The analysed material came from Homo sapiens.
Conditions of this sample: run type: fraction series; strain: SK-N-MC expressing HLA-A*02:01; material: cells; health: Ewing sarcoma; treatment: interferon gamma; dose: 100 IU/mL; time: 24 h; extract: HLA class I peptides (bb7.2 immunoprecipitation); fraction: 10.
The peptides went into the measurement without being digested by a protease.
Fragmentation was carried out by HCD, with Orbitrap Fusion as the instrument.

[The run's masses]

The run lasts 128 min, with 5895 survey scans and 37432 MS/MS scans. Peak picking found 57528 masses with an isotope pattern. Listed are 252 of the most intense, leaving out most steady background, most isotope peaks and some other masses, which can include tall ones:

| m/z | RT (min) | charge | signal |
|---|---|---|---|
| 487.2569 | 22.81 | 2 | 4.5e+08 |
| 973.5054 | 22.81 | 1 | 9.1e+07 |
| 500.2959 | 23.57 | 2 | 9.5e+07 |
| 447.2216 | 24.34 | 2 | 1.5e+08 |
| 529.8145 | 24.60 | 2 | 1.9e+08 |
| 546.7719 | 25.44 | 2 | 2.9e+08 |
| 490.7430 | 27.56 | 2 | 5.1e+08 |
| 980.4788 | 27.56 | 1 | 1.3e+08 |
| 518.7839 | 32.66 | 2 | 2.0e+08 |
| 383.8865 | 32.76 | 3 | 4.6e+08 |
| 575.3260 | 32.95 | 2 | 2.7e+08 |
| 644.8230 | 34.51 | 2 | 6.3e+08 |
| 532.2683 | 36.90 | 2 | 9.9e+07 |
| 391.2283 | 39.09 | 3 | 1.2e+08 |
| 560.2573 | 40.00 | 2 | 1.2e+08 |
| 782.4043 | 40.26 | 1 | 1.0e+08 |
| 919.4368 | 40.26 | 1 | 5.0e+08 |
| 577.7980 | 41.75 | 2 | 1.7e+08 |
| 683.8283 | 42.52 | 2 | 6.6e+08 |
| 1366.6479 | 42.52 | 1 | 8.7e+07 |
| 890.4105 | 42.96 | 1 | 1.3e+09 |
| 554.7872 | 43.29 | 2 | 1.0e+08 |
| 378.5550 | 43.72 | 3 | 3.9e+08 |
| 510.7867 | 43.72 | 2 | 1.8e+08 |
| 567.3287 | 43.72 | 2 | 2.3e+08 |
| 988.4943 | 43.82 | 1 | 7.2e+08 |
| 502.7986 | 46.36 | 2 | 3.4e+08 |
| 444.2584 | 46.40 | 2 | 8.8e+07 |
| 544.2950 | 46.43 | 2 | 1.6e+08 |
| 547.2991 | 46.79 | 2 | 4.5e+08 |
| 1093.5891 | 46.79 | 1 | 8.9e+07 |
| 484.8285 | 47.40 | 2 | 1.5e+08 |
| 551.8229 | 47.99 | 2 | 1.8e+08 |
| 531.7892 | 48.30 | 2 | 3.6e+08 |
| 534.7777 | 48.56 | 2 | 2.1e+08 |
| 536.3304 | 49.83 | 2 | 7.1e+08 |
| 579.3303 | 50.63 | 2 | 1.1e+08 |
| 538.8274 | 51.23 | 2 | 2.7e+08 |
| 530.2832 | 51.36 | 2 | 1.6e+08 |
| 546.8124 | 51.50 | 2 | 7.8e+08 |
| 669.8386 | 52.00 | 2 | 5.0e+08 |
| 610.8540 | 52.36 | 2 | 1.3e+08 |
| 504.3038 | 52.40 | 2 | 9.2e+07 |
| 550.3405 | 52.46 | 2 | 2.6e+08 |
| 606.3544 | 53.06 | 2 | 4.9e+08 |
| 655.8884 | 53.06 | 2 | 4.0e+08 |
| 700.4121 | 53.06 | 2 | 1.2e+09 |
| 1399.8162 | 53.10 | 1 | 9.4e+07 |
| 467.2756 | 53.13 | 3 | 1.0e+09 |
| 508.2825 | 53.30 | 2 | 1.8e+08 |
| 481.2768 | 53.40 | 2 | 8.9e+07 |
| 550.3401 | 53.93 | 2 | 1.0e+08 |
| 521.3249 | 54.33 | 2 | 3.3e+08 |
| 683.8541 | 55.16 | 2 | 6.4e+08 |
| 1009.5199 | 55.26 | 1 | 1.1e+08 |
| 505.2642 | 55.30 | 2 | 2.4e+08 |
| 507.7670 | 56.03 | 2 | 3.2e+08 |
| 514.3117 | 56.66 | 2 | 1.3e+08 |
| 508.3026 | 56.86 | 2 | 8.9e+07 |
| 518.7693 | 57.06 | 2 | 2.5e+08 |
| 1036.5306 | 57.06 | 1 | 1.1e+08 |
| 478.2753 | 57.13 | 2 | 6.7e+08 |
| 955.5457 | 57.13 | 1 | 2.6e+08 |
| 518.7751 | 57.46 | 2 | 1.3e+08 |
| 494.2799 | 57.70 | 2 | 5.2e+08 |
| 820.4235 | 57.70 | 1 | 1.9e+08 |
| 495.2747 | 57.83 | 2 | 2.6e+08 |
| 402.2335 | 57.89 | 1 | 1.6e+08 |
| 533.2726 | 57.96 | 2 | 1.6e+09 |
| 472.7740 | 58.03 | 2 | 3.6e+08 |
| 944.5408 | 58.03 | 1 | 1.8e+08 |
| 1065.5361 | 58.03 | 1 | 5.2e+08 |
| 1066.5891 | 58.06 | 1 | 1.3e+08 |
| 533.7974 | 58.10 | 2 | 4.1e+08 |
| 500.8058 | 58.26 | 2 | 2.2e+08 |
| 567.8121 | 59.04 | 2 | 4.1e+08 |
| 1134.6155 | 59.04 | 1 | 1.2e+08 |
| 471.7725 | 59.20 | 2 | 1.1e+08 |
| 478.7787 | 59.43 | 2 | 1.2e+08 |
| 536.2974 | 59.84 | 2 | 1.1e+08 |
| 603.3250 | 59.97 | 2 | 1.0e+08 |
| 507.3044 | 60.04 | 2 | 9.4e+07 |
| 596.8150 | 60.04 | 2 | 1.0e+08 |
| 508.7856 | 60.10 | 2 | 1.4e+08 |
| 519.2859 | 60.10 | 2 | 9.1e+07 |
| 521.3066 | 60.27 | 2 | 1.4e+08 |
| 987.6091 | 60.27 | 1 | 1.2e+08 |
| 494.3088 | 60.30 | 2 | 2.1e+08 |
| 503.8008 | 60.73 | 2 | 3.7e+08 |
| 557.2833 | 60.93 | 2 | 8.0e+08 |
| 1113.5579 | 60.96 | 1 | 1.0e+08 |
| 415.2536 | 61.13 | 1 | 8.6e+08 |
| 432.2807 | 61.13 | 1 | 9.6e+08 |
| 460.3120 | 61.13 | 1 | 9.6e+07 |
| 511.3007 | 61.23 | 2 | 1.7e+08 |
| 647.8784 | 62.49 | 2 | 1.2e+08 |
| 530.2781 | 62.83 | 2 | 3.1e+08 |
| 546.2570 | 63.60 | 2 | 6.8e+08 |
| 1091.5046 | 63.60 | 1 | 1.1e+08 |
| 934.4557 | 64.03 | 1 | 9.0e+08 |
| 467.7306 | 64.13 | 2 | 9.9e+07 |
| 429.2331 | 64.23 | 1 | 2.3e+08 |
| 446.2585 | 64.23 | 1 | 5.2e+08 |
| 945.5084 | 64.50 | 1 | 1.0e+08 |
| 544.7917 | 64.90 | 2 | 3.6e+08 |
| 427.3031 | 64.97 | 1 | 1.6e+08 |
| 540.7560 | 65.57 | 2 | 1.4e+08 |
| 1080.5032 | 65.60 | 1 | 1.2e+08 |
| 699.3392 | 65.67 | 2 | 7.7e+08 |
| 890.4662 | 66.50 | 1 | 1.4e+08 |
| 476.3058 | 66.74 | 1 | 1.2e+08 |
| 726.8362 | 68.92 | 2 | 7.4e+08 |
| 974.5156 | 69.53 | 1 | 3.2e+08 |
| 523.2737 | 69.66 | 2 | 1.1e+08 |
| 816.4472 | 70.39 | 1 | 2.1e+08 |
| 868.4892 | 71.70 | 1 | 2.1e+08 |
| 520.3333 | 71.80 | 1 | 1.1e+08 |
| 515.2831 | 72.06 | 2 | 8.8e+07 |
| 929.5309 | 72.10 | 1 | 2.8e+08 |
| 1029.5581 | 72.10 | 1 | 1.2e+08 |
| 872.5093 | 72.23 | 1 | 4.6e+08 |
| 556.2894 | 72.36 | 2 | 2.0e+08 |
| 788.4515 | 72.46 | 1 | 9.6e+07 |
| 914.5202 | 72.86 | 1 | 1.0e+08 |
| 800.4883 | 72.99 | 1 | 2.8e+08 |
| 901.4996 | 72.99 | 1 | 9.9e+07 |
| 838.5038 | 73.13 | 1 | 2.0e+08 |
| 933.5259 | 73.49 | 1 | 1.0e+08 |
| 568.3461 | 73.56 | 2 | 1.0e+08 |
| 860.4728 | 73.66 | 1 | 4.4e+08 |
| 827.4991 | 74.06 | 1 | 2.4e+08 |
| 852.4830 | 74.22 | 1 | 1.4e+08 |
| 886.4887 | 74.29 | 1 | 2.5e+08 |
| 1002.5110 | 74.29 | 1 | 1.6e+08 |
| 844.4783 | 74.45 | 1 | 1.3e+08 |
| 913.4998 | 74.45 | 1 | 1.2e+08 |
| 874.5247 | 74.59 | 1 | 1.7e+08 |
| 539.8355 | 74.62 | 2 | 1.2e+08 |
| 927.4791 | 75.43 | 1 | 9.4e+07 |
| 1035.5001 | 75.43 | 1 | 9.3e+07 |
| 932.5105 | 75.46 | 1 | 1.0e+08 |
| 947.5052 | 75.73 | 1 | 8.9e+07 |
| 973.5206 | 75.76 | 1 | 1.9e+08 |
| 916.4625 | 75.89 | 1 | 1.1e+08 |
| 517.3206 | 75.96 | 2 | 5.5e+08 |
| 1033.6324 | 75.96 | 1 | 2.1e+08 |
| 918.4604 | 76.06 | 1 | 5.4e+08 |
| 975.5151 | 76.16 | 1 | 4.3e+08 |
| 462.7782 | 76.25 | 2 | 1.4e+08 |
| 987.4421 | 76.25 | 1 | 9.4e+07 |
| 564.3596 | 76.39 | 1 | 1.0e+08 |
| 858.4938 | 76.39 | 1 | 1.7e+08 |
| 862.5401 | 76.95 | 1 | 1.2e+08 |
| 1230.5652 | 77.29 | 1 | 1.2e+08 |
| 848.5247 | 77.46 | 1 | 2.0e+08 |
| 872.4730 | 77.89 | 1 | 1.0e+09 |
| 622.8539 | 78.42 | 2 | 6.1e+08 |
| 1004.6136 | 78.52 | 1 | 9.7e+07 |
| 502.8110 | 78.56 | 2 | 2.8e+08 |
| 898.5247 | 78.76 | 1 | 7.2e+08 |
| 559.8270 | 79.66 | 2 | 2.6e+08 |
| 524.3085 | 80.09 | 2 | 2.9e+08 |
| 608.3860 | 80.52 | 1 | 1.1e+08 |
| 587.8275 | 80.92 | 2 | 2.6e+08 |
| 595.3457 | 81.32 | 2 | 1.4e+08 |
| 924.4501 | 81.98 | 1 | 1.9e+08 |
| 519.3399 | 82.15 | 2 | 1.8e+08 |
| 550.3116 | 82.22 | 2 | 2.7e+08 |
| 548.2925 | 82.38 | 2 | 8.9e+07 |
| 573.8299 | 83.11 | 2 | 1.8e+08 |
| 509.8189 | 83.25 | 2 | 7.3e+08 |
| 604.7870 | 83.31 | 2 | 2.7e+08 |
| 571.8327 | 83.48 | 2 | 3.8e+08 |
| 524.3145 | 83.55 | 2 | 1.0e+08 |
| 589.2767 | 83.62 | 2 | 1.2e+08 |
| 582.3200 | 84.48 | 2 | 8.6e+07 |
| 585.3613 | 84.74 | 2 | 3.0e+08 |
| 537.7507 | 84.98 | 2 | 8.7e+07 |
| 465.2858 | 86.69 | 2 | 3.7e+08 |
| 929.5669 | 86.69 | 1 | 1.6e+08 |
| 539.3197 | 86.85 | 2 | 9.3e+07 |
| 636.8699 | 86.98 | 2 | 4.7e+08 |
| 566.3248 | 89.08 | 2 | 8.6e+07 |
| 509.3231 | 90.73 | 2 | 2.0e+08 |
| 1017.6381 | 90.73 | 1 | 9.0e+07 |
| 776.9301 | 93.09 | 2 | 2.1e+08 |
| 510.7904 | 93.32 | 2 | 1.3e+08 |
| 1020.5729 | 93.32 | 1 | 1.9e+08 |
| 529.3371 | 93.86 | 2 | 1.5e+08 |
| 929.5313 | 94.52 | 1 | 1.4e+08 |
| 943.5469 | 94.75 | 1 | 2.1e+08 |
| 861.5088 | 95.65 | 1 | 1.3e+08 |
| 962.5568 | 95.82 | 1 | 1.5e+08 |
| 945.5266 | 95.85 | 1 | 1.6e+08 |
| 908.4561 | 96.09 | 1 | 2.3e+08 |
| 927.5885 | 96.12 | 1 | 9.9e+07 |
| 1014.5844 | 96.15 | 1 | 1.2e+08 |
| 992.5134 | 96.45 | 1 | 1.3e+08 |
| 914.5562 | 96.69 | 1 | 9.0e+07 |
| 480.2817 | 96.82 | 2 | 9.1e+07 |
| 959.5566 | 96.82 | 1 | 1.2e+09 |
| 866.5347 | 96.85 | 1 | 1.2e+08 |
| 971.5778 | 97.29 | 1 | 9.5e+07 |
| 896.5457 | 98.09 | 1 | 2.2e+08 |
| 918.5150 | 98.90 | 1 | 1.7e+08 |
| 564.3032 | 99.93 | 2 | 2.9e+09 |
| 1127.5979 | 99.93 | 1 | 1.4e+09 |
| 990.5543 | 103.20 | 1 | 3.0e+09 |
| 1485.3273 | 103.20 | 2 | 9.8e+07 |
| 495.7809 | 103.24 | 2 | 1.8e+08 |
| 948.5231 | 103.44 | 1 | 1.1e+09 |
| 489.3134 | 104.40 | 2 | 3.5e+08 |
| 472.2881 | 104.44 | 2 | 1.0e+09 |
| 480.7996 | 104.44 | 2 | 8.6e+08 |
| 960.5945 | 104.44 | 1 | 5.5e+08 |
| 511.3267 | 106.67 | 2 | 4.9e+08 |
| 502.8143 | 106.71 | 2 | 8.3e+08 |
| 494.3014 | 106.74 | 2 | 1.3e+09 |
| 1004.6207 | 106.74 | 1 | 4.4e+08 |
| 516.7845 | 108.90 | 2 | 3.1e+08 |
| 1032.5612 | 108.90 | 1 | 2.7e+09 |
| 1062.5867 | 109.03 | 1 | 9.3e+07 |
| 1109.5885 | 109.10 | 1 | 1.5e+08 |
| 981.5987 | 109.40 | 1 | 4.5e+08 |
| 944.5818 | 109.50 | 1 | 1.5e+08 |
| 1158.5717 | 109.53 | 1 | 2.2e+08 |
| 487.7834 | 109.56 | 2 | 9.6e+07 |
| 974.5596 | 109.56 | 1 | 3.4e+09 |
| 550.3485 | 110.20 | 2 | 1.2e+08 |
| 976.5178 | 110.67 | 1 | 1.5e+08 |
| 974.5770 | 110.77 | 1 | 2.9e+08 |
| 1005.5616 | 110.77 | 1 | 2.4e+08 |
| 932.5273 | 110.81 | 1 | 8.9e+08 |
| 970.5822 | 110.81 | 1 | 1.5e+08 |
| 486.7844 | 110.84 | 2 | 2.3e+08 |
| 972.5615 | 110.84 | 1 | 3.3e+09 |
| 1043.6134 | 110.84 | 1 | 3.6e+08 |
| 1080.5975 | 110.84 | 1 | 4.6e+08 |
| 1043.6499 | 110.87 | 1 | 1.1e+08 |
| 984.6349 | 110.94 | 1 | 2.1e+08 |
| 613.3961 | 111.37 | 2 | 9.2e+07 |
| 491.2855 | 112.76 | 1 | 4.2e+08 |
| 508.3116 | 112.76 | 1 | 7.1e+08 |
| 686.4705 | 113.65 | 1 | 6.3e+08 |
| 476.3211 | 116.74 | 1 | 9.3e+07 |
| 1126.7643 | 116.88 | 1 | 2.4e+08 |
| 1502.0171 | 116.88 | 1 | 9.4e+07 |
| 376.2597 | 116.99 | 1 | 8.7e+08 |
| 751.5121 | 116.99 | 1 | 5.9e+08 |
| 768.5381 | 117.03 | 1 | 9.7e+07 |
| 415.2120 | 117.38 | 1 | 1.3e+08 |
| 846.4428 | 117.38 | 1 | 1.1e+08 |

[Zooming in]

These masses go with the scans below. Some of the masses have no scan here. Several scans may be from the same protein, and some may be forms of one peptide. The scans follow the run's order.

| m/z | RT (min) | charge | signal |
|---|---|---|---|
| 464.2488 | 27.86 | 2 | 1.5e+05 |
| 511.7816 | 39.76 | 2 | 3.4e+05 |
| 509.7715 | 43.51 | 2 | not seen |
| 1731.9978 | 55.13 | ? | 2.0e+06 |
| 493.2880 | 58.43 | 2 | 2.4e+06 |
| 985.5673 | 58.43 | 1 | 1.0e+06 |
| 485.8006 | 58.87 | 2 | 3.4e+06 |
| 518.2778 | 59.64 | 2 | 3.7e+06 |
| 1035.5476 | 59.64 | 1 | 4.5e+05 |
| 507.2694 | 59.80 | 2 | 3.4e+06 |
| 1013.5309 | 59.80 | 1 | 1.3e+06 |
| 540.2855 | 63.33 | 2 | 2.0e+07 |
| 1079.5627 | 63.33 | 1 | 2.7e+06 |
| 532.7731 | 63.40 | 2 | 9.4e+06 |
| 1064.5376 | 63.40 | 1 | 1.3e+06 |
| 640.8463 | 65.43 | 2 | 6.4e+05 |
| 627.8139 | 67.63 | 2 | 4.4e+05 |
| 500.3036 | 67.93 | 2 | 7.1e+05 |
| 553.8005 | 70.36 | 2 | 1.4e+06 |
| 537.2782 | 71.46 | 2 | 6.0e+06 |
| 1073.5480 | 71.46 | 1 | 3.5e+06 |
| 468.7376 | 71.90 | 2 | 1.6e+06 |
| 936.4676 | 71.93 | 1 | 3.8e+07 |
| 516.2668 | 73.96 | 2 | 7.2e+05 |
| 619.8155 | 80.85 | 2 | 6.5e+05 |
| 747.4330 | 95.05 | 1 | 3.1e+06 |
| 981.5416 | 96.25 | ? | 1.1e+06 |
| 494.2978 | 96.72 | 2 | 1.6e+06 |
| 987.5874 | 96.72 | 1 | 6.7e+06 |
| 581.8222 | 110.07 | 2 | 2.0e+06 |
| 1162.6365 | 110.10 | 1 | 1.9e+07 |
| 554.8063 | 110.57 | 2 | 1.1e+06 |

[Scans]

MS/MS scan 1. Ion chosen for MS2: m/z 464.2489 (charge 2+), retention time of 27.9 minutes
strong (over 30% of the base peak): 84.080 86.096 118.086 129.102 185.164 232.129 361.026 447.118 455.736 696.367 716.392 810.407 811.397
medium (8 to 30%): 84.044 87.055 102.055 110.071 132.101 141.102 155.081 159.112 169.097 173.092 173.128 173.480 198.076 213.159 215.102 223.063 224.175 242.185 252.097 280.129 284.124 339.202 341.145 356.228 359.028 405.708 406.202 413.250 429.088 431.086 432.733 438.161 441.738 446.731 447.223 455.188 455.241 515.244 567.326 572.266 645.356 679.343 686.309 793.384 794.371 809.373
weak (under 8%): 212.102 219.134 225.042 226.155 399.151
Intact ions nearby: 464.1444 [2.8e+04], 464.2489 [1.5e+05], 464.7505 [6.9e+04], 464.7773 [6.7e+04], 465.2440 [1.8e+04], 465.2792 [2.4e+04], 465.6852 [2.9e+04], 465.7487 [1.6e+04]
Suggested sequence: KLNGPGENV - secure, 99%
From: La-related protein 1B (LARP1B, Q659C4)
Ions assigned: 84.044 Imm-E-H2O, 84.080 Imm-K-NH3, 86.096 Imm-L/I, 87.055 Imm-N, 102.055 Imm-E, 118.086 y1, 212.102 internal GPG, 215.102 y2-NH3, 224.175 b2-H2O, 232.129 y2, 242.185 b2, 284.124 internal PGE, 339.202 b3-NH3, 341.145 internal GPGE, 356.228 b3, 405.708 b8^2, 413.250 b4, 455.241 parent-H2O^2, 455.736 parent-NH3^2, 515.244 y5, 567.326 b6, 572.266 y6, 679.343 b7-NH3, 686.309 y7, 696.367 b7, 793.384 b8-NH3, 810.407 b8

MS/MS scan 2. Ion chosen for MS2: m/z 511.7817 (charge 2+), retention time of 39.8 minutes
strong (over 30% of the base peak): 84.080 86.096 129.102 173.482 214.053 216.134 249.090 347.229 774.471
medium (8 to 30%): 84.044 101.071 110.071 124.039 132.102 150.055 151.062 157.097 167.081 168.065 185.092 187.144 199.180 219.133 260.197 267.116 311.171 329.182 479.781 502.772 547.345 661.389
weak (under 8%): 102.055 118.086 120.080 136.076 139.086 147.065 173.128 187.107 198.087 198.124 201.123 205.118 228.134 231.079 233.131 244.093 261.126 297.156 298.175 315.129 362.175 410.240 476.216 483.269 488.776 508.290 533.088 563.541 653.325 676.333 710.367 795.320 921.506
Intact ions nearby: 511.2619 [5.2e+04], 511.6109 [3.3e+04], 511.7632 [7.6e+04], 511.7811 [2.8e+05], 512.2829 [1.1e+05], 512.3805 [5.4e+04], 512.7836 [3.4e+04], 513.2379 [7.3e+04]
Suggested sequence: TM[+15.9949]LNTVSKI - secure, 99%
From: Endophilin-A2 (SH3GL1, Q99961)
Ions assigned: 84.080 Imm-K-NH3, 86.096 Imm-L/I, 132.102 y1, 185.092 b2-CH4SO, 231.079 b2-H2O, 249.090 b2, 260.197 y2, 298.175 b3-CH4SO, 311.171 internal LNT-H2O, 329.182 internal LNT, 347.229 y3, 362.175 b3, 476.216 b4, 479.781 parent-CH4SO^2, 502.772 parent-H2O^2, 547.345 y5, 661.389 y6, 676.333 b6, 774.471 y7, 921.506 y8

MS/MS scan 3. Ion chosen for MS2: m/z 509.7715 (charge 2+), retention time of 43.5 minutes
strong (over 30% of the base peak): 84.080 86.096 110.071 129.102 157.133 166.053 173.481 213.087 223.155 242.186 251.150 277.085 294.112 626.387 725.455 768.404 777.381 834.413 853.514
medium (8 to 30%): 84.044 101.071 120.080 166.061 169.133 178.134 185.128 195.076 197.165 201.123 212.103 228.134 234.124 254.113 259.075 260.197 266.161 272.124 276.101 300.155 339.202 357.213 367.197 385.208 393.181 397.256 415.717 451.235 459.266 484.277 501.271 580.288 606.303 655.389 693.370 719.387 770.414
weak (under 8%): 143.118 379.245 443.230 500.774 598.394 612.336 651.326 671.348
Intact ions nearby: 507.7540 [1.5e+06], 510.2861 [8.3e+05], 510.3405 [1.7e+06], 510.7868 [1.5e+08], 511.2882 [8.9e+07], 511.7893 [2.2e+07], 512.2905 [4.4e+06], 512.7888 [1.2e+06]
Suggested sequence: ALDIM[+15.9949]NRAV - secure, 99%
From: Tuftelin-interacting protein 11 (TFIP11, Q9UBB9)
Ions assigned: 86.096 Imm-L/I, 157.133 a2, 185.128 b2, 300.155 b3, 415.717 b7^2, 451.235 b8^2, 459.266 y4, 606.303 y5, 655.389 y6-CH4SO, 719.387 y6, 770.414 y7-CH4SO, 834.413 y7
Likely also present: KLPSSIVQM[+15.9949] (2+, m/z 509.78): 166.053 y1, 242.186 b2, 294.112 y2, 393.181 y3, 626.387 b6, 725.455 b7, 777.381 y7, 853.514 b8

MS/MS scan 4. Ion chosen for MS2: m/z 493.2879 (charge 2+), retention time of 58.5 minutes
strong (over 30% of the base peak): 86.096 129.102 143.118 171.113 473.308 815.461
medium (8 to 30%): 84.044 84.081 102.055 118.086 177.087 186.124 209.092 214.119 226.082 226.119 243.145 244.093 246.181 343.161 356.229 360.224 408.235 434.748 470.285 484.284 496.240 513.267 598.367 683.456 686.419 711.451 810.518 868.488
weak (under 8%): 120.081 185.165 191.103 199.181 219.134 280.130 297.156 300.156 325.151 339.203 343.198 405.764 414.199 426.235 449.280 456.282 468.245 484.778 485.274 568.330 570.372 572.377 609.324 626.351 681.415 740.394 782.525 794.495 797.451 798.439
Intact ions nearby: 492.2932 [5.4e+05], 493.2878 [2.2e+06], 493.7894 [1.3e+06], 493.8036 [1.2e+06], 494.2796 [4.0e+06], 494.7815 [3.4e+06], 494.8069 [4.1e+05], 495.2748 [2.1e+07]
Suggested sequence: GLENVINKV - secure, 99%
From: E3 ubiquitin-protein ligase UBR1 (UBR1, Q8IWV7)
Ions assigned: 84.044 Imm-E-H2O, 84.081 Imm-K-NH3, 86.096 Imm-L/I, 102.055 Imm-E, 118.086 y1, 143.118 a2, 171.113 b2, 186.124 internal NV-CO, 214.119 internal NV, 226.082 internal EN-H2O, 243.145 internal NK, 244.093 internal EN, 246.181 y2, 300.156 b3, 325.151 internal ENV-H2O, 343.161 internal ENV, 343.198 y3-NH3, 356.229 internal INK, 360.224 y3, 408.235 y7^2, 414.199 b4, 426.235 b8-NH3^2, 434.748 b8^2, 456.282 y4-NH3, 473.308 y4, 484.284 parent-H2O^2, 484.778 parent-NH3^2, 485.274 a5, 496.240 b5-NH3, 513.267 b5, 572.377 y5, 609.324 b6-NH3, 626.351 b6, 686.419 y6, 740.394 b7, 797.451 y7-H2O, 798.439 y7-NH3, 815.461 y7, 868.488 b8

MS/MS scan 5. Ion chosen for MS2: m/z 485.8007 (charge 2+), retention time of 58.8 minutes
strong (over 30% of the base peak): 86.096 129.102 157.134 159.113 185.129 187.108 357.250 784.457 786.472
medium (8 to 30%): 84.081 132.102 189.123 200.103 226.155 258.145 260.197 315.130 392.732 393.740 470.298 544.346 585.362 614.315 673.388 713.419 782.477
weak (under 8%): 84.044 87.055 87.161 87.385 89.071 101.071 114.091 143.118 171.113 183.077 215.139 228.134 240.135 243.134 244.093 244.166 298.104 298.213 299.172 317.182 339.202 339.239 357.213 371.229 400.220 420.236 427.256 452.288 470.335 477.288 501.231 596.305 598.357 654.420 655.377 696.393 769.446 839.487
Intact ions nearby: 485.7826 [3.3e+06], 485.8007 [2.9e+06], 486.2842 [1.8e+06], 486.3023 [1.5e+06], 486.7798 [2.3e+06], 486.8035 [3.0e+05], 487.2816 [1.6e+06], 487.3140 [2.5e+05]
Suggested sequence: AILEKVQGL - secure, 99%
From: BAG family molecular chaperone regulator 3 (BAG3, O95817)
Ions assigned: 84.044 Imm-E-H2O, 84.081 Imm-K-NH3, 86.096 Imm-L/I, 101.071 Imm-Q, 114.091 y1-H2O, 132.102 y1, 157.134 a2, 171.113 y2-H2O, 185.129 b2, 189.123 y2, 215.139 internal LE-CO, 228.134 internal VQ, 243.134 internal LE, 298.213 b3, 299.172 y3-H2O, 317.182 y3, 339.202 internal EKV-H2O, 357.213 internal EKV, 371.229 internal LEK, 393.740 y7^2, 427.256 b4, 470.298 internal LEKV, 477.288 parent-NH3^2, 544.346 y5, 654.420 b6, 655.377 y6-H2O, 673.388 y6, 769.446 y7-NH3, 782.477 b7, 786.472 y7
Likely also present: SVAQDIPKL (2+, m/z 485.78): 187.108 b2, 258.145 b3, 260.197 y2, 357.250 y3, 470.335 y4, 501.231 b5, 585.362 y5, 614.315 b6, 713.419 y6, 784.457 y7

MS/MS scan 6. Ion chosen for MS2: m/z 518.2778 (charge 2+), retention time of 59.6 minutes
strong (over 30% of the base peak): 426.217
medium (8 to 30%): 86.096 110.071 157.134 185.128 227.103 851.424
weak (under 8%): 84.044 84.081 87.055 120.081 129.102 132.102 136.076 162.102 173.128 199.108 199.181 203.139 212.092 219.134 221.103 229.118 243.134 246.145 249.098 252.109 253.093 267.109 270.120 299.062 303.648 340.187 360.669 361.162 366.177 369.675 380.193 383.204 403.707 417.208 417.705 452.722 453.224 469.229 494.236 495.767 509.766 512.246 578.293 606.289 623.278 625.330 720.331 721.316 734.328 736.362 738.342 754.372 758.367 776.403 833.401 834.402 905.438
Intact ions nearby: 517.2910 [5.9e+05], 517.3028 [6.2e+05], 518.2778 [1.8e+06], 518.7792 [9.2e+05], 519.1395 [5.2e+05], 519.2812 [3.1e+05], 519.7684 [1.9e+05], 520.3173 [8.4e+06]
Suggested sequence: ALPELEHNL - secure, 99%
From: Tuftelin-interacting protein 11 (TFIP11, Q9UBB9)
Ions assigned: 84.044 Imm-E-H2O, 86.096 Imm-L/I, 87.055 Imm-N, 110.071 Imm-H, 132.102 y1, 157.134 a2, 185.128 b2, 199.108 internal PE-CO, 227.103 internal PE, 229.118 y2-NH3, 243.134 internal EL, 246.145 y2, 249.098 internal EH-H2O, 252.109 internal HN, 267.109 internal EH, 340.187 internal LPE, 366.177 y3-NH3, 380.193 internal LEH, 383.204 y3, 417.208 y7-H2O^2, 417.705 y7-NH3^2, 426.217 y7^2, 469.229 internal PELE, 494.236 y4-H2O, 509.766 parent-NH3^2, 512.246 y4, 606.289 internal PELEH, 625.330 y5, 720.331 internal PELEHN, 736.362 y6-H2O, 754.372 y6, 834.402 y7-NH3, 851.424 y7

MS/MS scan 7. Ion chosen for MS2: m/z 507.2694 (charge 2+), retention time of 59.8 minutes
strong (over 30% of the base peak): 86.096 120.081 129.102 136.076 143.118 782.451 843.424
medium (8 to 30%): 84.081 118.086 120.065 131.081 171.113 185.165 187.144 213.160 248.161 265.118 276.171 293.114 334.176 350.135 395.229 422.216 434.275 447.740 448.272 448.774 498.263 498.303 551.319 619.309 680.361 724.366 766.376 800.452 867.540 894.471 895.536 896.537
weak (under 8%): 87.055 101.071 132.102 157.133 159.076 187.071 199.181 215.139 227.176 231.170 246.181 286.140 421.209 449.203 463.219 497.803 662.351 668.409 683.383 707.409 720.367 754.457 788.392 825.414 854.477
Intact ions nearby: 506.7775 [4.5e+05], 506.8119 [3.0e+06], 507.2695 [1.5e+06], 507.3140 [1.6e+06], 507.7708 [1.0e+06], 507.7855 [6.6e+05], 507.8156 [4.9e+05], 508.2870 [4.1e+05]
Suggested sequence: GIYEGVFKT - secure, 99%
From: Ataxin-2 (ATXN2, Q99700)
Ions assigned: 84.081 Imm-K-NH3, 86.096 Imm-L/I, 120.065 y1, 120.081 Imm-F, 136.076 Imm-Y, 143.118 a2, 159.076 internal EG-CO, 171.113 b2, 187.071 internal EG, 248.161 y2, 265.118 internal YE-CO, 276.171 internal FK, 286.140 internal EGV, 293.114 internal YE, 334.176 b3, 350.135 internal YEG, 395.229 y3, 422.216 y7^2, 447.740 b8^2, 449.203 internal YEGV, 463.219 b4, 498.263 parent-H2O^2, 551.319 y5, 619.309 b6, 662.351 y6-H2O, 680.361 y6, 766.376 b7, 825.414 y7-H2O, 843.424 y7, 894.471 b8

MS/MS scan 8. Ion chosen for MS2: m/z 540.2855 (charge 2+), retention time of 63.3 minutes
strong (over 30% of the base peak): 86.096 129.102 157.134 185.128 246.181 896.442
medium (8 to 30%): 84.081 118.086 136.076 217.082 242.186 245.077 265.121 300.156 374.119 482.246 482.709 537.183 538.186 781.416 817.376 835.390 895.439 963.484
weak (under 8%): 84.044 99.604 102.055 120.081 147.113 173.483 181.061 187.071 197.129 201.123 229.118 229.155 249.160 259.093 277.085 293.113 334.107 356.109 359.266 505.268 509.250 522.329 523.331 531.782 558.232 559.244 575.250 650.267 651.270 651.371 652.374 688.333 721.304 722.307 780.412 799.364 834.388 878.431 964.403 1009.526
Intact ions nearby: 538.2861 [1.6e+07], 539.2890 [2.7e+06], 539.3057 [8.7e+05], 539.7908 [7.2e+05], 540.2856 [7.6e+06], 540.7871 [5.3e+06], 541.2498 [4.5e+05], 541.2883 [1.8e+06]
Suggested sequence: ALDEEYLKV - secure, 99%
From: Tyrosine--tRNA ligase, cytoplasmic (YARS1, P54577)
Ions assigned: 84.044 Imm-E-H2O, 84.081 Imm-K-NH3, 86.096 Imm-L/I, 102.055 Imm-E, 118.086 y1, 136.076 Imm-Y, 157.134 a2, 185.128 b2, 201.123 internal LD-CO, 217.082 internal DE-CO, 229.118 internal LD, 229.155 y2-NH3, 242.186 internal LK, 245.077 internal DE, 246.181 y2, 259.093 internal EE, 293.113 internal EY, 300.156 b3, 356.109 internal DEE-H2O, 359.266 y3, 374.119 internal DEE, 522.329 y4, 537.183 internal DEEY, 651.371 y5, 721.304 b6, 780.412 y6, 834.388 b7, 895.439 y7

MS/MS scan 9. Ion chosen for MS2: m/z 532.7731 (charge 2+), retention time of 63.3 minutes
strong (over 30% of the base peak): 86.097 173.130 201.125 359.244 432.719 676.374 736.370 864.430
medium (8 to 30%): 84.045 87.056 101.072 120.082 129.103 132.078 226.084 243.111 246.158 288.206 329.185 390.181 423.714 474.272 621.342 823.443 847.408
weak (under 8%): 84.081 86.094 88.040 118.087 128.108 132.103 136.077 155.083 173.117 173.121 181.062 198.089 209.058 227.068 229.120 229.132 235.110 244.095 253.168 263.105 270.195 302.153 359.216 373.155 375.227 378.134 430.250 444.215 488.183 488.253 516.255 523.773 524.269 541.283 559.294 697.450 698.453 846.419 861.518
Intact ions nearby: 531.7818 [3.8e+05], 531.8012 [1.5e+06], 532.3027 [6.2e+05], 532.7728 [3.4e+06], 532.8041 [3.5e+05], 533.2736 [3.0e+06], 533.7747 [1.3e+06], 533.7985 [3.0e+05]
Suggested sequence: SLQDFDIRA - secure, 99%
From: DNA polymerase epsilon catalytic subunit A (POLE, Q07864)
Ions assigned: 84.045 Imm-Q-NH3, 86.097 Imm-L/I, 88.040 Imm-D, 101.072 Imm-Q, 120.082 Imm-F, 173.130 a2, 201.125 b2, 229.120 internal DI, 229.132 y2-NH3, 235.110 internal DF-CO, 244.095 internal QD, 246.158 y2, 263.105 internal DF, 270.195 internal IR, 329.185 b3, 359.244 y3, 378.134 internal DFD, 423.714 y7-H2O^2, 432.719 y7^2, 444.215 b4, 474.272 y4, 488.253 b8^2, 523.773 parent-H2O^2, 524.269 parent-NH3^2, 621.342 y5, 736.370 y6, 846.419 y7-H2O, 847.408 y7-NH3, 864.430 y7
Likely also present: NQFPGFKEV (2+, m/z 533.27): 118.087 y1, 243.111 b2, 375.227 y3, 390.181 b3, 676.374 y6, 823.443 y7

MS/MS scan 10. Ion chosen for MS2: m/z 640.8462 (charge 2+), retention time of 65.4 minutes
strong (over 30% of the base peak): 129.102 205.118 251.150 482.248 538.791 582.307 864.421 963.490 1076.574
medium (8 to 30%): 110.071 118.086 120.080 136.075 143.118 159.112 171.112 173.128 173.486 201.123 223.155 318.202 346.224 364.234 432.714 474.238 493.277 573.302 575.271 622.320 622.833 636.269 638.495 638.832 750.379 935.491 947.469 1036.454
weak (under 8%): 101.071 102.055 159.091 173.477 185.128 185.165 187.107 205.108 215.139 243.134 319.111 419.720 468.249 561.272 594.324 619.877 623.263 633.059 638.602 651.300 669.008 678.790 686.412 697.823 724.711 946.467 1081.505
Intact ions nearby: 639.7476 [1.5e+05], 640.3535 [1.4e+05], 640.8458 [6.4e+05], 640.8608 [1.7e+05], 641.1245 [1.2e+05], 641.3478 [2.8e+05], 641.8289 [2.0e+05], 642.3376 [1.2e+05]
Suggested sequence: HLIEEQNVISV - secure, 99%
From: E3 ubiquitin-protein ligase UBR1 (UBR1, Q8IWV7)
Ions assigned: 101.071 Imm-Q, 102.055 Imm-E, 110.071 Imm-H, 118.086 y1, 173.128 internal IS-CO, 187.107 y2-H2O, 201.123 internal IS, 205.118 y2, 215.139 internal IE-CO, 223.155 a2, 243.134 internal IE, 251.150 b2, 318.202 y3, 346.224 b3-H2O, 364.234 b3, 432.714 b7^2, 482.248 b8^2, 493.277 b4, 538.791 b9^2, 573.302 b10-H2O^2, 582.307 b10^2, 594.324 a5, 622.320 b5, 750.379 b6, 864.421 b7, 935.491 a8, 946.467 b8-NH3, 963.490 b8, 1076.574 b9

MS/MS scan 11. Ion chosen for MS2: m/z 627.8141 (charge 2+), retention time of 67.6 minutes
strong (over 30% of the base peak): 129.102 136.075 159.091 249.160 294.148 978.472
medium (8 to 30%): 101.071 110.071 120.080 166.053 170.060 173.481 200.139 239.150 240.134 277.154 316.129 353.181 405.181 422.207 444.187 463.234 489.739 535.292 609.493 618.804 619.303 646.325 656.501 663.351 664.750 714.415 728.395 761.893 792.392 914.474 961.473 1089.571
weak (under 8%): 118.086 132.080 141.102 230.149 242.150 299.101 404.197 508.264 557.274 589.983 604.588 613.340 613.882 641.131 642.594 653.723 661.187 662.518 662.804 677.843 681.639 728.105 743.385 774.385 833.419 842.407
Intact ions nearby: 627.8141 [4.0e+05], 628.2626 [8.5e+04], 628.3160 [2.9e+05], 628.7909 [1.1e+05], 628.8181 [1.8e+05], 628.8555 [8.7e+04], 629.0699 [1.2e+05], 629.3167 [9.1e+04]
Suggested sequence: YLWEQLQKM[+15.9949] - secure, 99%
From: Mediator of RNA polymerase II transcription subunit 12 (MED12, Q93074)
Ions assigned: 101.071 Imm-Q, 136.075 Imm-Y, 159.091 Imm-W, 166.053 y1, 230.149 y2-CH4SO, 242.150 internal QL, 249.160 a2, 277.154 b2, 294.148 y2, 316.129 internal WE, 404.197 y3-H2O, 405.181 y3-NH3, 422.207 y3, 444.187 internal WEQ, 463.234 b3, 489.739 y7^2, 535.292 y4, 557.274 internal LWEQ, 618.804 parent-H2O^2, 619.303 parent-NH3^2, 646.325 y5-NH3, 663.351 y5, 728.395 y6-CH4SO, 774.385 y6-H2O, 792.392 y6, 833.419 b6, 914.474 y7-CH4SO, 961.473 b7, 978.472 y7, 1089.571 b8

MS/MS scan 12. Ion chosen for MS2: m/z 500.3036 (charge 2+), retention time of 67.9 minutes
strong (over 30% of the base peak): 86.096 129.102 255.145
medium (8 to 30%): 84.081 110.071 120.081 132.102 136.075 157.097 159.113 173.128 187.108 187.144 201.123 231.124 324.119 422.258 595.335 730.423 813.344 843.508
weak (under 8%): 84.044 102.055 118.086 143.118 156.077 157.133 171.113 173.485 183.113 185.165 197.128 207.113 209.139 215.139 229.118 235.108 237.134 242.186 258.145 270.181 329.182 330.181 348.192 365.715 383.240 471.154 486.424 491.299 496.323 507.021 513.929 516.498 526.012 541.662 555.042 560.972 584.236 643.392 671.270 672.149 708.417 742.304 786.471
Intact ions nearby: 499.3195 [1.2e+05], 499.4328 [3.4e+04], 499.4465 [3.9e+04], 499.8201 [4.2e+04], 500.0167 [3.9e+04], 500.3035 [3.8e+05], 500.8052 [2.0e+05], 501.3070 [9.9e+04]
Suggested sequence: GVLSFIKHV - secure, 99%
From: Tyrosine--tRNA ligase, cytoplasmic (YARS1, P54577)
Ions assigned: 84.081 Imm-K-NH3, 86.096 Imm-L/I, 110.071 Imm-H, 118.086 y1, 120.081 Imm-F, 129.102 a2, 157.097 b2, 173.128 internal LS-CO, 183.113 internal LS-H2O, 201.123 internal LS, 207.113 internal SF-CO, 235.108 internal SF, 237.134 y2-H2O, 242.186 a3, 255.145 y2, 270.181 b3, 330.181 internal LSF-H2O, 348.192 internal LSF, 365.715 y6^2, 383.240 y3, 422.258 y7^2, 491.299 parent-H2O^2, 496.323 y4, 643.392 y5, 730.423 y6, 843.508 y7

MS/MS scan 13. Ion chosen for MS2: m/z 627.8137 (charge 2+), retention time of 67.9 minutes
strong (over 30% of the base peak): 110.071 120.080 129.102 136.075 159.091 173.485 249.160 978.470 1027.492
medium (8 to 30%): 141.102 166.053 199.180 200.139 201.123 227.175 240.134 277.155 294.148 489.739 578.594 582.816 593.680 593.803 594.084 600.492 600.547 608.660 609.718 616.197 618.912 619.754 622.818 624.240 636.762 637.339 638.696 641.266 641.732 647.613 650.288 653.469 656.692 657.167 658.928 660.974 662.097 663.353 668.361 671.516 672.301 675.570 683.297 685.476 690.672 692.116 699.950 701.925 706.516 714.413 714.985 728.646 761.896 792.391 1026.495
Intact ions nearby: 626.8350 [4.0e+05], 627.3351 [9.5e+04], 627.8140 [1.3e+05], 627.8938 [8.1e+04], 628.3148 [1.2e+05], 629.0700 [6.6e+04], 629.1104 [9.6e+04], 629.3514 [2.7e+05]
The same precursor as scan 11 and at about the same time. The peaks in common include that scan's b2, y1, y2, y5, y6, y7 and y7^2.
Suggested sequence: YLWEQLQKM[+15.9949] - secure, 99%
From: Mediator of RNA polymerase II transcription subunit 12 (MED12, Q93074)
Ions assigned: 136.075 Imm-Y, 159.091 Imm-W, 166.053 y1, 249.160 a2, 277.155 b2, 294.148 y2, 489.739 y7^2, 663.353 y5, 792.391 y6, 978.470 y7

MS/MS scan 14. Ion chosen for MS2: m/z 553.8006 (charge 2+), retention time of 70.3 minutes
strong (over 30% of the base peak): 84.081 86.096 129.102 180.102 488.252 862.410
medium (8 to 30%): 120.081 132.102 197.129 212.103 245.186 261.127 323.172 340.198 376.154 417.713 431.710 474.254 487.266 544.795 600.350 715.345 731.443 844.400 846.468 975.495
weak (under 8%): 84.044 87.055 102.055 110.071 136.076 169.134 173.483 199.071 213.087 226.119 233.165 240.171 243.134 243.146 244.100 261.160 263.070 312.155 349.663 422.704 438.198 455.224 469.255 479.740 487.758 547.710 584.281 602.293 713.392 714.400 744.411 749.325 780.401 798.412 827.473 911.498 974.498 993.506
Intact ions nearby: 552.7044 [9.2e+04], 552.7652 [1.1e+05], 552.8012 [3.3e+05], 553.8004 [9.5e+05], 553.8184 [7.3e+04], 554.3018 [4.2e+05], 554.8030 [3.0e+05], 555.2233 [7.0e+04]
Suggested sequence: LM[+15.9949]DPNKFLL - secure, 99%
From: E3 ubiquitin-protein ligase UBR1 (UBR1, Q8IWV7)
Ions assigned: 84.081 Imm-K-NH3, 86.096 Imm-L/I, 87.055 Imm-N, 120.081 Imm-F, 132.102 y1, 197.129 b2-CH4SO, 212.103 internal PN, 213.087 internal DP, 233.165 internal FL-CO, 243.146 internal NK, 245.186 y2, 261.127 b2, 261.160 internal FL, 263.070 internal M[+15.9949]D, 312.155 b3-CH4SO, 340.198 internal PNK, 349.663 b6-NH3^2, 376.154 b3, 422.704 b7-H2O^2, 431.710 b7^2, 455.224 internal DPNK, 479.740 b8-NH3^2, 487.266 internal PNKF, 488.252 b8^2, 544.795 parent-H2O^2, 600.350 internal PNKFL, 715.345 b6, 731.443 y6, 798.412 b7-CH4SO, 844.400 b7-H2O, 846.468 y7, 862.410 b7, 911.498 b8-CH4SO, 975.495 b8, 993.506 y8

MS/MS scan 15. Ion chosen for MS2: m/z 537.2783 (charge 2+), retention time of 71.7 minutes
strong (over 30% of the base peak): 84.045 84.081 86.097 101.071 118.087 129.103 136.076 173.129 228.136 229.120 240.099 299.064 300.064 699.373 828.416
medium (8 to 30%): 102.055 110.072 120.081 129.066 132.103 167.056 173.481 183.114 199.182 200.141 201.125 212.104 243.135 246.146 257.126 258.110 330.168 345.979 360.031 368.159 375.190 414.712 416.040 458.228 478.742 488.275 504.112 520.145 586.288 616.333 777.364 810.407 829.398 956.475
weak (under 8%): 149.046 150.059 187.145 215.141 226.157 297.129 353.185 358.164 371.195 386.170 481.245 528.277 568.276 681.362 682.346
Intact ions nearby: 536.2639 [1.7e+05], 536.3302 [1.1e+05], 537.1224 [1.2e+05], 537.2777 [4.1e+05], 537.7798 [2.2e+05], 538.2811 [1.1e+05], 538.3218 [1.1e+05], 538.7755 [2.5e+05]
Suggested sequence: SLEQQLEQV - secure, 99%
From: Golgin subfamily A member 3 (GOLGA3, Q08378)
Ions assigned: 84.045 Imm-E-H2O, 86.097 Imm-L/I, 101.071 Imm-Q, 102.055 Imm-E, 118.087 y1, 173.129 a2, 183.114 b2-H2O, 201.125 b2, 228.136 y2-H2O, 229.120 y2-NH3, 246.146 y2, 330.168 b3, 353.185 internal LEQ-H2O, 358.164 y3-NH3, 368.159 internal EQQ-H2O, 371.195 internal LEQ, 375.190 y3, 386.170 internal EQQ, 458.228 b4, 488.275 y4, 528.277 parent-H2O^2, 568.276 b5-H2O, 586.288 b5, 616.333 y5, 681.362 b6-H2O, 682.346 b6-NH3, 699.373 b6, 810.407 b7-H2O, 828.416 b7, 956.475 b8

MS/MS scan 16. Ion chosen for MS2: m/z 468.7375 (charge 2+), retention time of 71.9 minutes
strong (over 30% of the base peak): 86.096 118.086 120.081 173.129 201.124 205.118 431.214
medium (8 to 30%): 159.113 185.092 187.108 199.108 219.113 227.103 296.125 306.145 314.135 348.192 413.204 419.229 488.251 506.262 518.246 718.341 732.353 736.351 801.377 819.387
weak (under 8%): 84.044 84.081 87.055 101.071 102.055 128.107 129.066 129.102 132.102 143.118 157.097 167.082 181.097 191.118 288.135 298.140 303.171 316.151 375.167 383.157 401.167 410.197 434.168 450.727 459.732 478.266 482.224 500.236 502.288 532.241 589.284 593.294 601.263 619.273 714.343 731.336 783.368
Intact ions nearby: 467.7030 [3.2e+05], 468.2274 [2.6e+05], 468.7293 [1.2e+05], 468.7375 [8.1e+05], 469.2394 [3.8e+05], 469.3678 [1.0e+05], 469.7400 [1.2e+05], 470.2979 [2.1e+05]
Suggested sequence: SIFASPESV - secure, 99%
From: Survival of motor neuron-related-splicing factor 30 (SMNDC1, O75940)
Ions assigned: 84.044 Imm-E-H2O, 86.096 Imm-L/I, 102.055 Imm-E, 118.086 y1, 120.081 Imm-F, 157.097 internal SP-CO, 167.082 internal SP-H2O, 173.129 a2, 185.092 internal SP, 187.108 y2-H2O, 191.118 internal FA-CO, 199.108 internal PE-CO, 201.124 b2, 205.118 y2, 219.113 internal FA, 227.103 internal PE, 288.135 internal FAS-H2O, 296.125 internal SPE-H2O, 306.145 internal FAS, 314.135 internal SPE, 316.151 y3-H2O, 348.192 b3, 401.167 internal SPES, 413.204 y4-H2O, 419.229 b4, 431.214 y4, 459.732 parent-H2O^2, 478.266 a5, 488.251 b5-H2O, 500.236 y5-H2O, 506.262 b5, 518.246 y5, 589.284 y6, 714.343 b7-H2O, 718.341 y7-H2O, 732.353 b7, 736.351 y7, 801.377 b8-H2O, 819.387 b8

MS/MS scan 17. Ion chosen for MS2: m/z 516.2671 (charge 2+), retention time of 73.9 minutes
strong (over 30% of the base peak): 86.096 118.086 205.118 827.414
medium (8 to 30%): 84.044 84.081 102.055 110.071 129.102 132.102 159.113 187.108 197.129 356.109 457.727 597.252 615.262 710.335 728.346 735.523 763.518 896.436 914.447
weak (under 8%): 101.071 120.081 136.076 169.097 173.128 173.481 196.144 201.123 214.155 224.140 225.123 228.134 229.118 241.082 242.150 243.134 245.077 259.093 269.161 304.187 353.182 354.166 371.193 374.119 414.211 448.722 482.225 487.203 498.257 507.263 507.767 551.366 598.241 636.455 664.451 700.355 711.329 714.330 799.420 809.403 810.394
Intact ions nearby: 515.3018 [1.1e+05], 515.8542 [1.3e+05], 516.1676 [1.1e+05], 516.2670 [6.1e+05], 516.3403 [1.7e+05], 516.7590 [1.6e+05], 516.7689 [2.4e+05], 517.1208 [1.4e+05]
Suggested sequence: QLEEDIVSV - secure, 99%
From: Tax1-binding protein 1 (TAX1BP1, Q86VP1)
Ions assigned: 84.044 Imm-E-H2O, 86.096 Imm-L/I, 101.071 a1, 102.055 Imm-E, 118.086 y1, 187.108 y2-H2O, 201.123 internal DI-CO, 205.118 y2, 214.155 a2, 224.140 b2-H2O, 225.123 b2-NH3, 229.118 internal DI, 241.082 internal EE-H2O, 242.150 b2, 243.134 internal LE, 245.077 internal ED, 259.093 internal EE, 304.187 y3, 353.182 b3-H2O, 354.166 b3-NH3, 356.109 internal EED-H2O, 371.193 b3, 374.119 internal EED, 482.225 b4-H2O, 487.203 internal LEED, 507.263 parent-H2O^2, 507.767 parent-H2O^2 M+1, 597.252 b5-H2O, 598.241 b5-NH3, 615.262 b5, 700.355 a6, 710.335 b6-H2O, 728.346 b6, 799.420 a7, 809.403 b7-H2O, 810.394 b7-NH3, 827.414 b7, 896.436 b8-H2O, 914.447 b8

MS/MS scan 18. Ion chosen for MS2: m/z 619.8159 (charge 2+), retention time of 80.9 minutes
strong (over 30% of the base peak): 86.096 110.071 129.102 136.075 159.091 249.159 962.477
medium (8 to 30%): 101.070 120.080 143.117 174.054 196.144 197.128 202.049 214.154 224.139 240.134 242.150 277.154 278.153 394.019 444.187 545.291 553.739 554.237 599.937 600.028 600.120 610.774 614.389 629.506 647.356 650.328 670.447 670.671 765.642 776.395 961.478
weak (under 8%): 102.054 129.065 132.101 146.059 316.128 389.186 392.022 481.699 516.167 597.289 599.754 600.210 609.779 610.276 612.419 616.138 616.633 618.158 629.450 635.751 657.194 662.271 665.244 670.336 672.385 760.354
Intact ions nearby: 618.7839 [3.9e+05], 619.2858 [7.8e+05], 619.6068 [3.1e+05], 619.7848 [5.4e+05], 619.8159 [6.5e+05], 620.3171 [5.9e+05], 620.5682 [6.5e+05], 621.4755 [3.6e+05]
Compared with scan 13, the neutral mass is about 16.00 Da lighter. Shared peaks include that scan's b2. Shifted by that mass: scan 13's y2 to 278.153, y5 to 647.356, y6 to 776.395, y7 to 962.477.
Suggested sequence: YLWEQLQKM - secure, 99%
From: Mediator of RNA polymerase II transcription subunit 12 (MED12, Q93074)
Ions assigned: 86.096 Imm-L/I, 101.070 Imm-Q, 102.054 Imm-E, 136.075 Imm-Y, 159.091 Imm-W, 249.159 a2, 277.154 b2, 278.153 y2, 389.186 y3-NH3, 444.187 internal WEQ, 545.291 b8^2, 647.356 y5, 776.395 y6, 961.478 b7, 962.477 y7

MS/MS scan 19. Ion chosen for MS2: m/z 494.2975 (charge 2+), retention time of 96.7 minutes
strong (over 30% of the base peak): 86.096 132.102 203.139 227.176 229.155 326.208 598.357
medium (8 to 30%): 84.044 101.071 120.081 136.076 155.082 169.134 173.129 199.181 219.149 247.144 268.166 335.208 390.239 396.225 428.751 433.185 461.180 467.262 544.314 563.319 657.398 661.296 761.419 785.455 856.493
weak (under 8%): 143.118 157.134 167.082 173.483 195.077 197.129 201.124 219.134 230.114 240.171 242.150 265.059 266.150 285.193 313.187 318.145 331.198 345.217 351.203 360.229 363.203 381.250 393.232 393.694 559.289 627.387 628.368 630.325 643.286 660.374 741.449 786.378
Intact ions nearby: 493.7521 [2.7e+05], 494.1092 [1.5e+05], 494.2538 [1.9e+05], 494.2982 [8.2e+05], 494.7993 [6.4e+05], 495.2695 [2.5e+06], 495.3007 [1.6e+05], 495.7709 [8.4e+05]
Suggested sequence: LLYPGLQAL - secure, 99%
From: Tyrosine--tRNA ligase, cytoplasmic (YARS1, P54577)
Ions assigned: 84.044 Imm-Q-NH3, 86.096 Imm-L/I, 101.071 Imm-Q, 132.102 y1, 136.076 Imm-Y, 155.082 internal PG, 199.181 a2, 203.139 y2, 227.176 b2, 242.150 internal LQ, 268.166 internal PGL, 313.187 y3-H2O, 318.145 internal YPG, 331.198 y3, 390.239 b3, 396.225 internal PGLQ, 467.262 internal PGLQA, 544.314 b5, 598.357 y6, 657.398 b6, 761.419 y7, 785.455 b7, 856.493 b8

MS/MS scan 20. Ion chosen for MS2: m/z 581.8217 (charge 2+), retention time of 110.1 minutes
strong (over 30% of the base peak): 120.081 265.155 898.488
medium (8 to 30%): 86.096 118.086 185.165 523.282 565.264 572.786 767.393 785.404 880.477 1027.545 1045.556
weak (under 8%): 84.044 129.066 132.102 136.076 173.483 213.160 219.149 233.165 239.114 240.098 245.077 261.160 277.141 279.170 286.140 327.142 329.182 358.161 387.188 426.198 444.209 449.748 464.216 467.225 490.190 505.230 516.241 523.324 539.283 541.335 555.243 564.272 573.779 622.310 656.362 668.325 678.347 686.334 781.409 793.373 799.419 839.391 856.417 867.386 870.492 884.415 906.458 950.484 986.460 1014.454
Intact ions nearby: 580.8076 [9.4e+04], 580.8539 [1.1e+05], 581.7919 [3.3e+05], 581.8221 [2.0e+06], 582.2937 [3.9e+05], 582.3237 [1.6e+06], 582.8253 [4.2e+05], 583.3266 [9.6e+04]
Suggested sequence: VLGTGLDELFV - secure, 99%
From: GPN-loop GTPase 1 (GPN1, Q9HCN4)
Ions assigned: 84.044 Imm-E-H2O, 86.096 Imm-L/I, 118.086 y1, 120.081 Imm-F, 185.165 a2, 213.160 b2, 233.165 internal LF-CO, 245.077 internal DE, 261.160 internal LF, 265.155 y2, 286.140 internal GLD, 329.182 internal LGTG, 358.161 internal LDE, 387.188 internal TGLD, 505.230 internal DELF, 523.324 b6-H2O, 541.335 b6, 622.310 y5, 656.362 b7, 767.393 b8-H2O, 785.404 b8, 870.492 a9, 880.477 b9-H2O, 898.488 b9, 950.484 y9, 1027.545 b10-H2O, 1045.556 b10

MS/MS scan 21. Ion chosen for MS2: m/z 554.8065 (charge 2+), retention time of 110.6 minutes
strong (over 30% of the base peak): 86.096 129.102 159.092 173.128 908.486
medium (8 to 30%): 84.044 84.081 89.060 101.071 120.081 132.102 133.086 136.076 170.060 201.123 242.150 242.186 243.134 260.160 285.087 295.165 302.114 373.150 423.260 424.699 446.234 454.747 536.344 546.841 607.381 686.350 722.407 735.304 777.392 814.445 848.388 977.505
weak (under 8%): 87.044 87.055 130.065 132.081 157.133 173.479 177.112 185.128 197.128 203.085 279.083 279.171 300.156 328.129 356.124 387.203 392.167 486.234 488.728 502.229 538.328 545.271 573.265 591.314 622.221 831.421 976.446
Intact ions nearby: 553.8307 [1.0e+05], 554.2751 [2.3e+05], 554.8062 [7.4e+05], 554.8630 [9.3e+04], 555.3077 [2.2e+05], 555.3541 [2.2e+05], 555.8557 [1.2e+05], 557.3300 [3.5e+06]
Suggested sequence: SLWDALKYL - secure, 99%
From: Beta-galactosidase-1-like protein 2 (GLB1L2, Q8IW92)
Ions assigned: 84.081 Imm-K-NH3, 86.096 Imm-L/I, 132.102 y1, 136.076 Imm-Y, 157.133 internal AL-CO, 159.092 Imm-W, 173.128 a2, 185.128 internal AL, 201.123 b2, 242.186 internal LK, 260.160 y4-NH3^2, 295.165 y2, 300.156 internal DAL, 302.114 internal WD, 373.150 internal WDA, 387.203 b3, 423.260 y3, 446.234 y7-NH3^2, 454.747 y7^2, 486.234 internal LWDA, 502.229 b4, 536.344 y4, 545.271 a5, 573.265 b5, 607.381 y5, 686.350 b6, 722.407 y6, 814.445 b7, 908.486 y7, 977.505 b8

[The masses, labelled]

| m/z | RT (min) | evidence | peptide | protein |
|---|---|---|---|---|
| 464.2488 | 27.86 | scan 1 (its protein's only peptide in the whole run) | KLNGPGENV | LARP1B (rests on one peptide) |
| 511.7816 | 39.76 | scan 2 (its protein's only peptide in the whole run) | TM[+15.9949]LNTVSKI | SH3GL1 (rests on one peptide) |
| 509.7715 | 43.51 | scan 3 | ALDIM[+15.9949]NRAV | TFIP11 |
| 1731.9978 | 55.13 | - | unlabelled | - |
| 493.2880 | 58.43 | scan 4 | GLENVINKV | UBR1 |
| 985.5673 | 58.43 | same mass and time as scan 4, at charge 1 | GLENVINKV | UBR1 |
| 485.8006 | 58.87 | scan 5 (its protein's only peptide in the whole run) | AILEKVQGL | BAG3 (rests on one peptide) |
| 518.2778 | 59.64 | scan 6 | ALPELEHNL | TFIP11 |
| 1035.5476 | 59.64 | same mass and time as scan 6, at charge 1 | ALPELEHNL | TFIP11 |
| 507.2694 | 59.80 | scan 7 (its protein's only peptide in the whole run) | GIYEGVFKT | ATXN2 (rests on one peptide) |
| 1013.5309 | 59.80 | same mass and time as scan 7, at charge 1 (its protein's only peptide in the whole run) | GIYEGVFKT | ATXN2 (rests on one peptide) |
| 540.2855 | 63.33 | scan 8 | ALDEEYLKV | YARS1 |
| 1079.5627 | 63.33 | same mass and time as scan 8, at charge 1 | ALDEEYLKV | YARS1 |
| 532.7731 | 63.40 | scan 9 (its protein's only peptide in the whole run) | SLQDFDIRA | POLE (rests on one peptide) |
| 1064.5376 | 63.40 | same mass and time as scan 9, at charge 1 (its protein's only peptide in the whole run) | SLQDFDIRA | POLE (rests on one peptide) |
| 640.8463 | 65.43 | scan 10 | HLIEEQNVISV | UBR1 |
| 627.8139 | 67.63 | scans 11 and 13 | YLWEQLQKM[+15.9949] | MED12 |
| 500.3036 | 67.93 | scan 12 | GVLSFIKHV | YARS1 |
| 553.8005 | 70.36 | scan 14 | LM[+15.9949]DPNKFLL | UBR1 |
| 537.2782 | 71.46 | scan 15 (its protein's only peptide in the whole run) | SLEQQLEQV | GOLGA3 (rests on one peptide) |
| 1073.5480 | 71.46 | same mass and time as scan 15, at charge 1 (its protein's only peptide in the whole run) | SLEQQLEQV | GOLGA3 (rests on one peptide) |
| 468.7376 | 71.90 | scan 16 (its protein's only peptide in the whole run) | SIFASPESV | SMNDC1 (rests on one peptide) |
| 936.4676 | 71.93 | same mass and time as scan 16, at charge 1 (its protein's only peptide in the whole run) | SIFASPESV | SMNDC1 (rests on one peptide) |
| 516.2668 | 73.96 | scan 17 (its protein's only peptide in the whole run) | QLEEDIVSV | TAX1BP1 (rests on one peptide) |
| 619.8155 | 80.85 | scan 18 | YLWEQLQKM | MED12 |
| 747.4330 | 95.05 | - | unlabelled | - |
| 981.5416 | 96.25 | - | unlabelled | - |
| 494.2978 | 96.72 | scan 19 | LLYPGLQAL | YARS1 |
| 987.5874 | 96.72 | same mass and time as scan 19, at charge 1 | LLYPGLQAL | YARS1 |
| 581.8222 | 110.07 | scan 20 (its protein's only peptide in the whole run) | VLGTGLDELFV | GPN1 (rests on one peptide) |
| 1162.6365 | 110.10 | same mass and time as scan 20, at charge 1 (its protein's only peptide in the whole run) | VLGTGLDELFV | GPN1 (rests on one peptide) |
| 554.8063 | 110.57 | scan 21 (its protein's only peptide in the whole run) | SLWDALKYL | GLB1L2 (rests on one peptide) |

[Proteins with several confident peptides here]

- Scans 3 and 6: 2 peptides of Tuftelin-interacting protein 11 (TFIP11, Q9UBB9). These scans cover residues 316-324 and 707-715 of its 837 residues.
- Scans 4, 10 and 14: 3 peptides of E3 ubiquitin-protein ligase UBR1 (UBR1, Q8IWV7). These scans cover residues 430-440, 701-709 and 799-807 of its 1749 residues.
- Scans 8, 12 and 19: 3 peptides of Tyrosine--tRNA ligase, cytoplasmic (YARS1, P54577). These scans cover residues 164-179 and 259-267 of its 528 residues.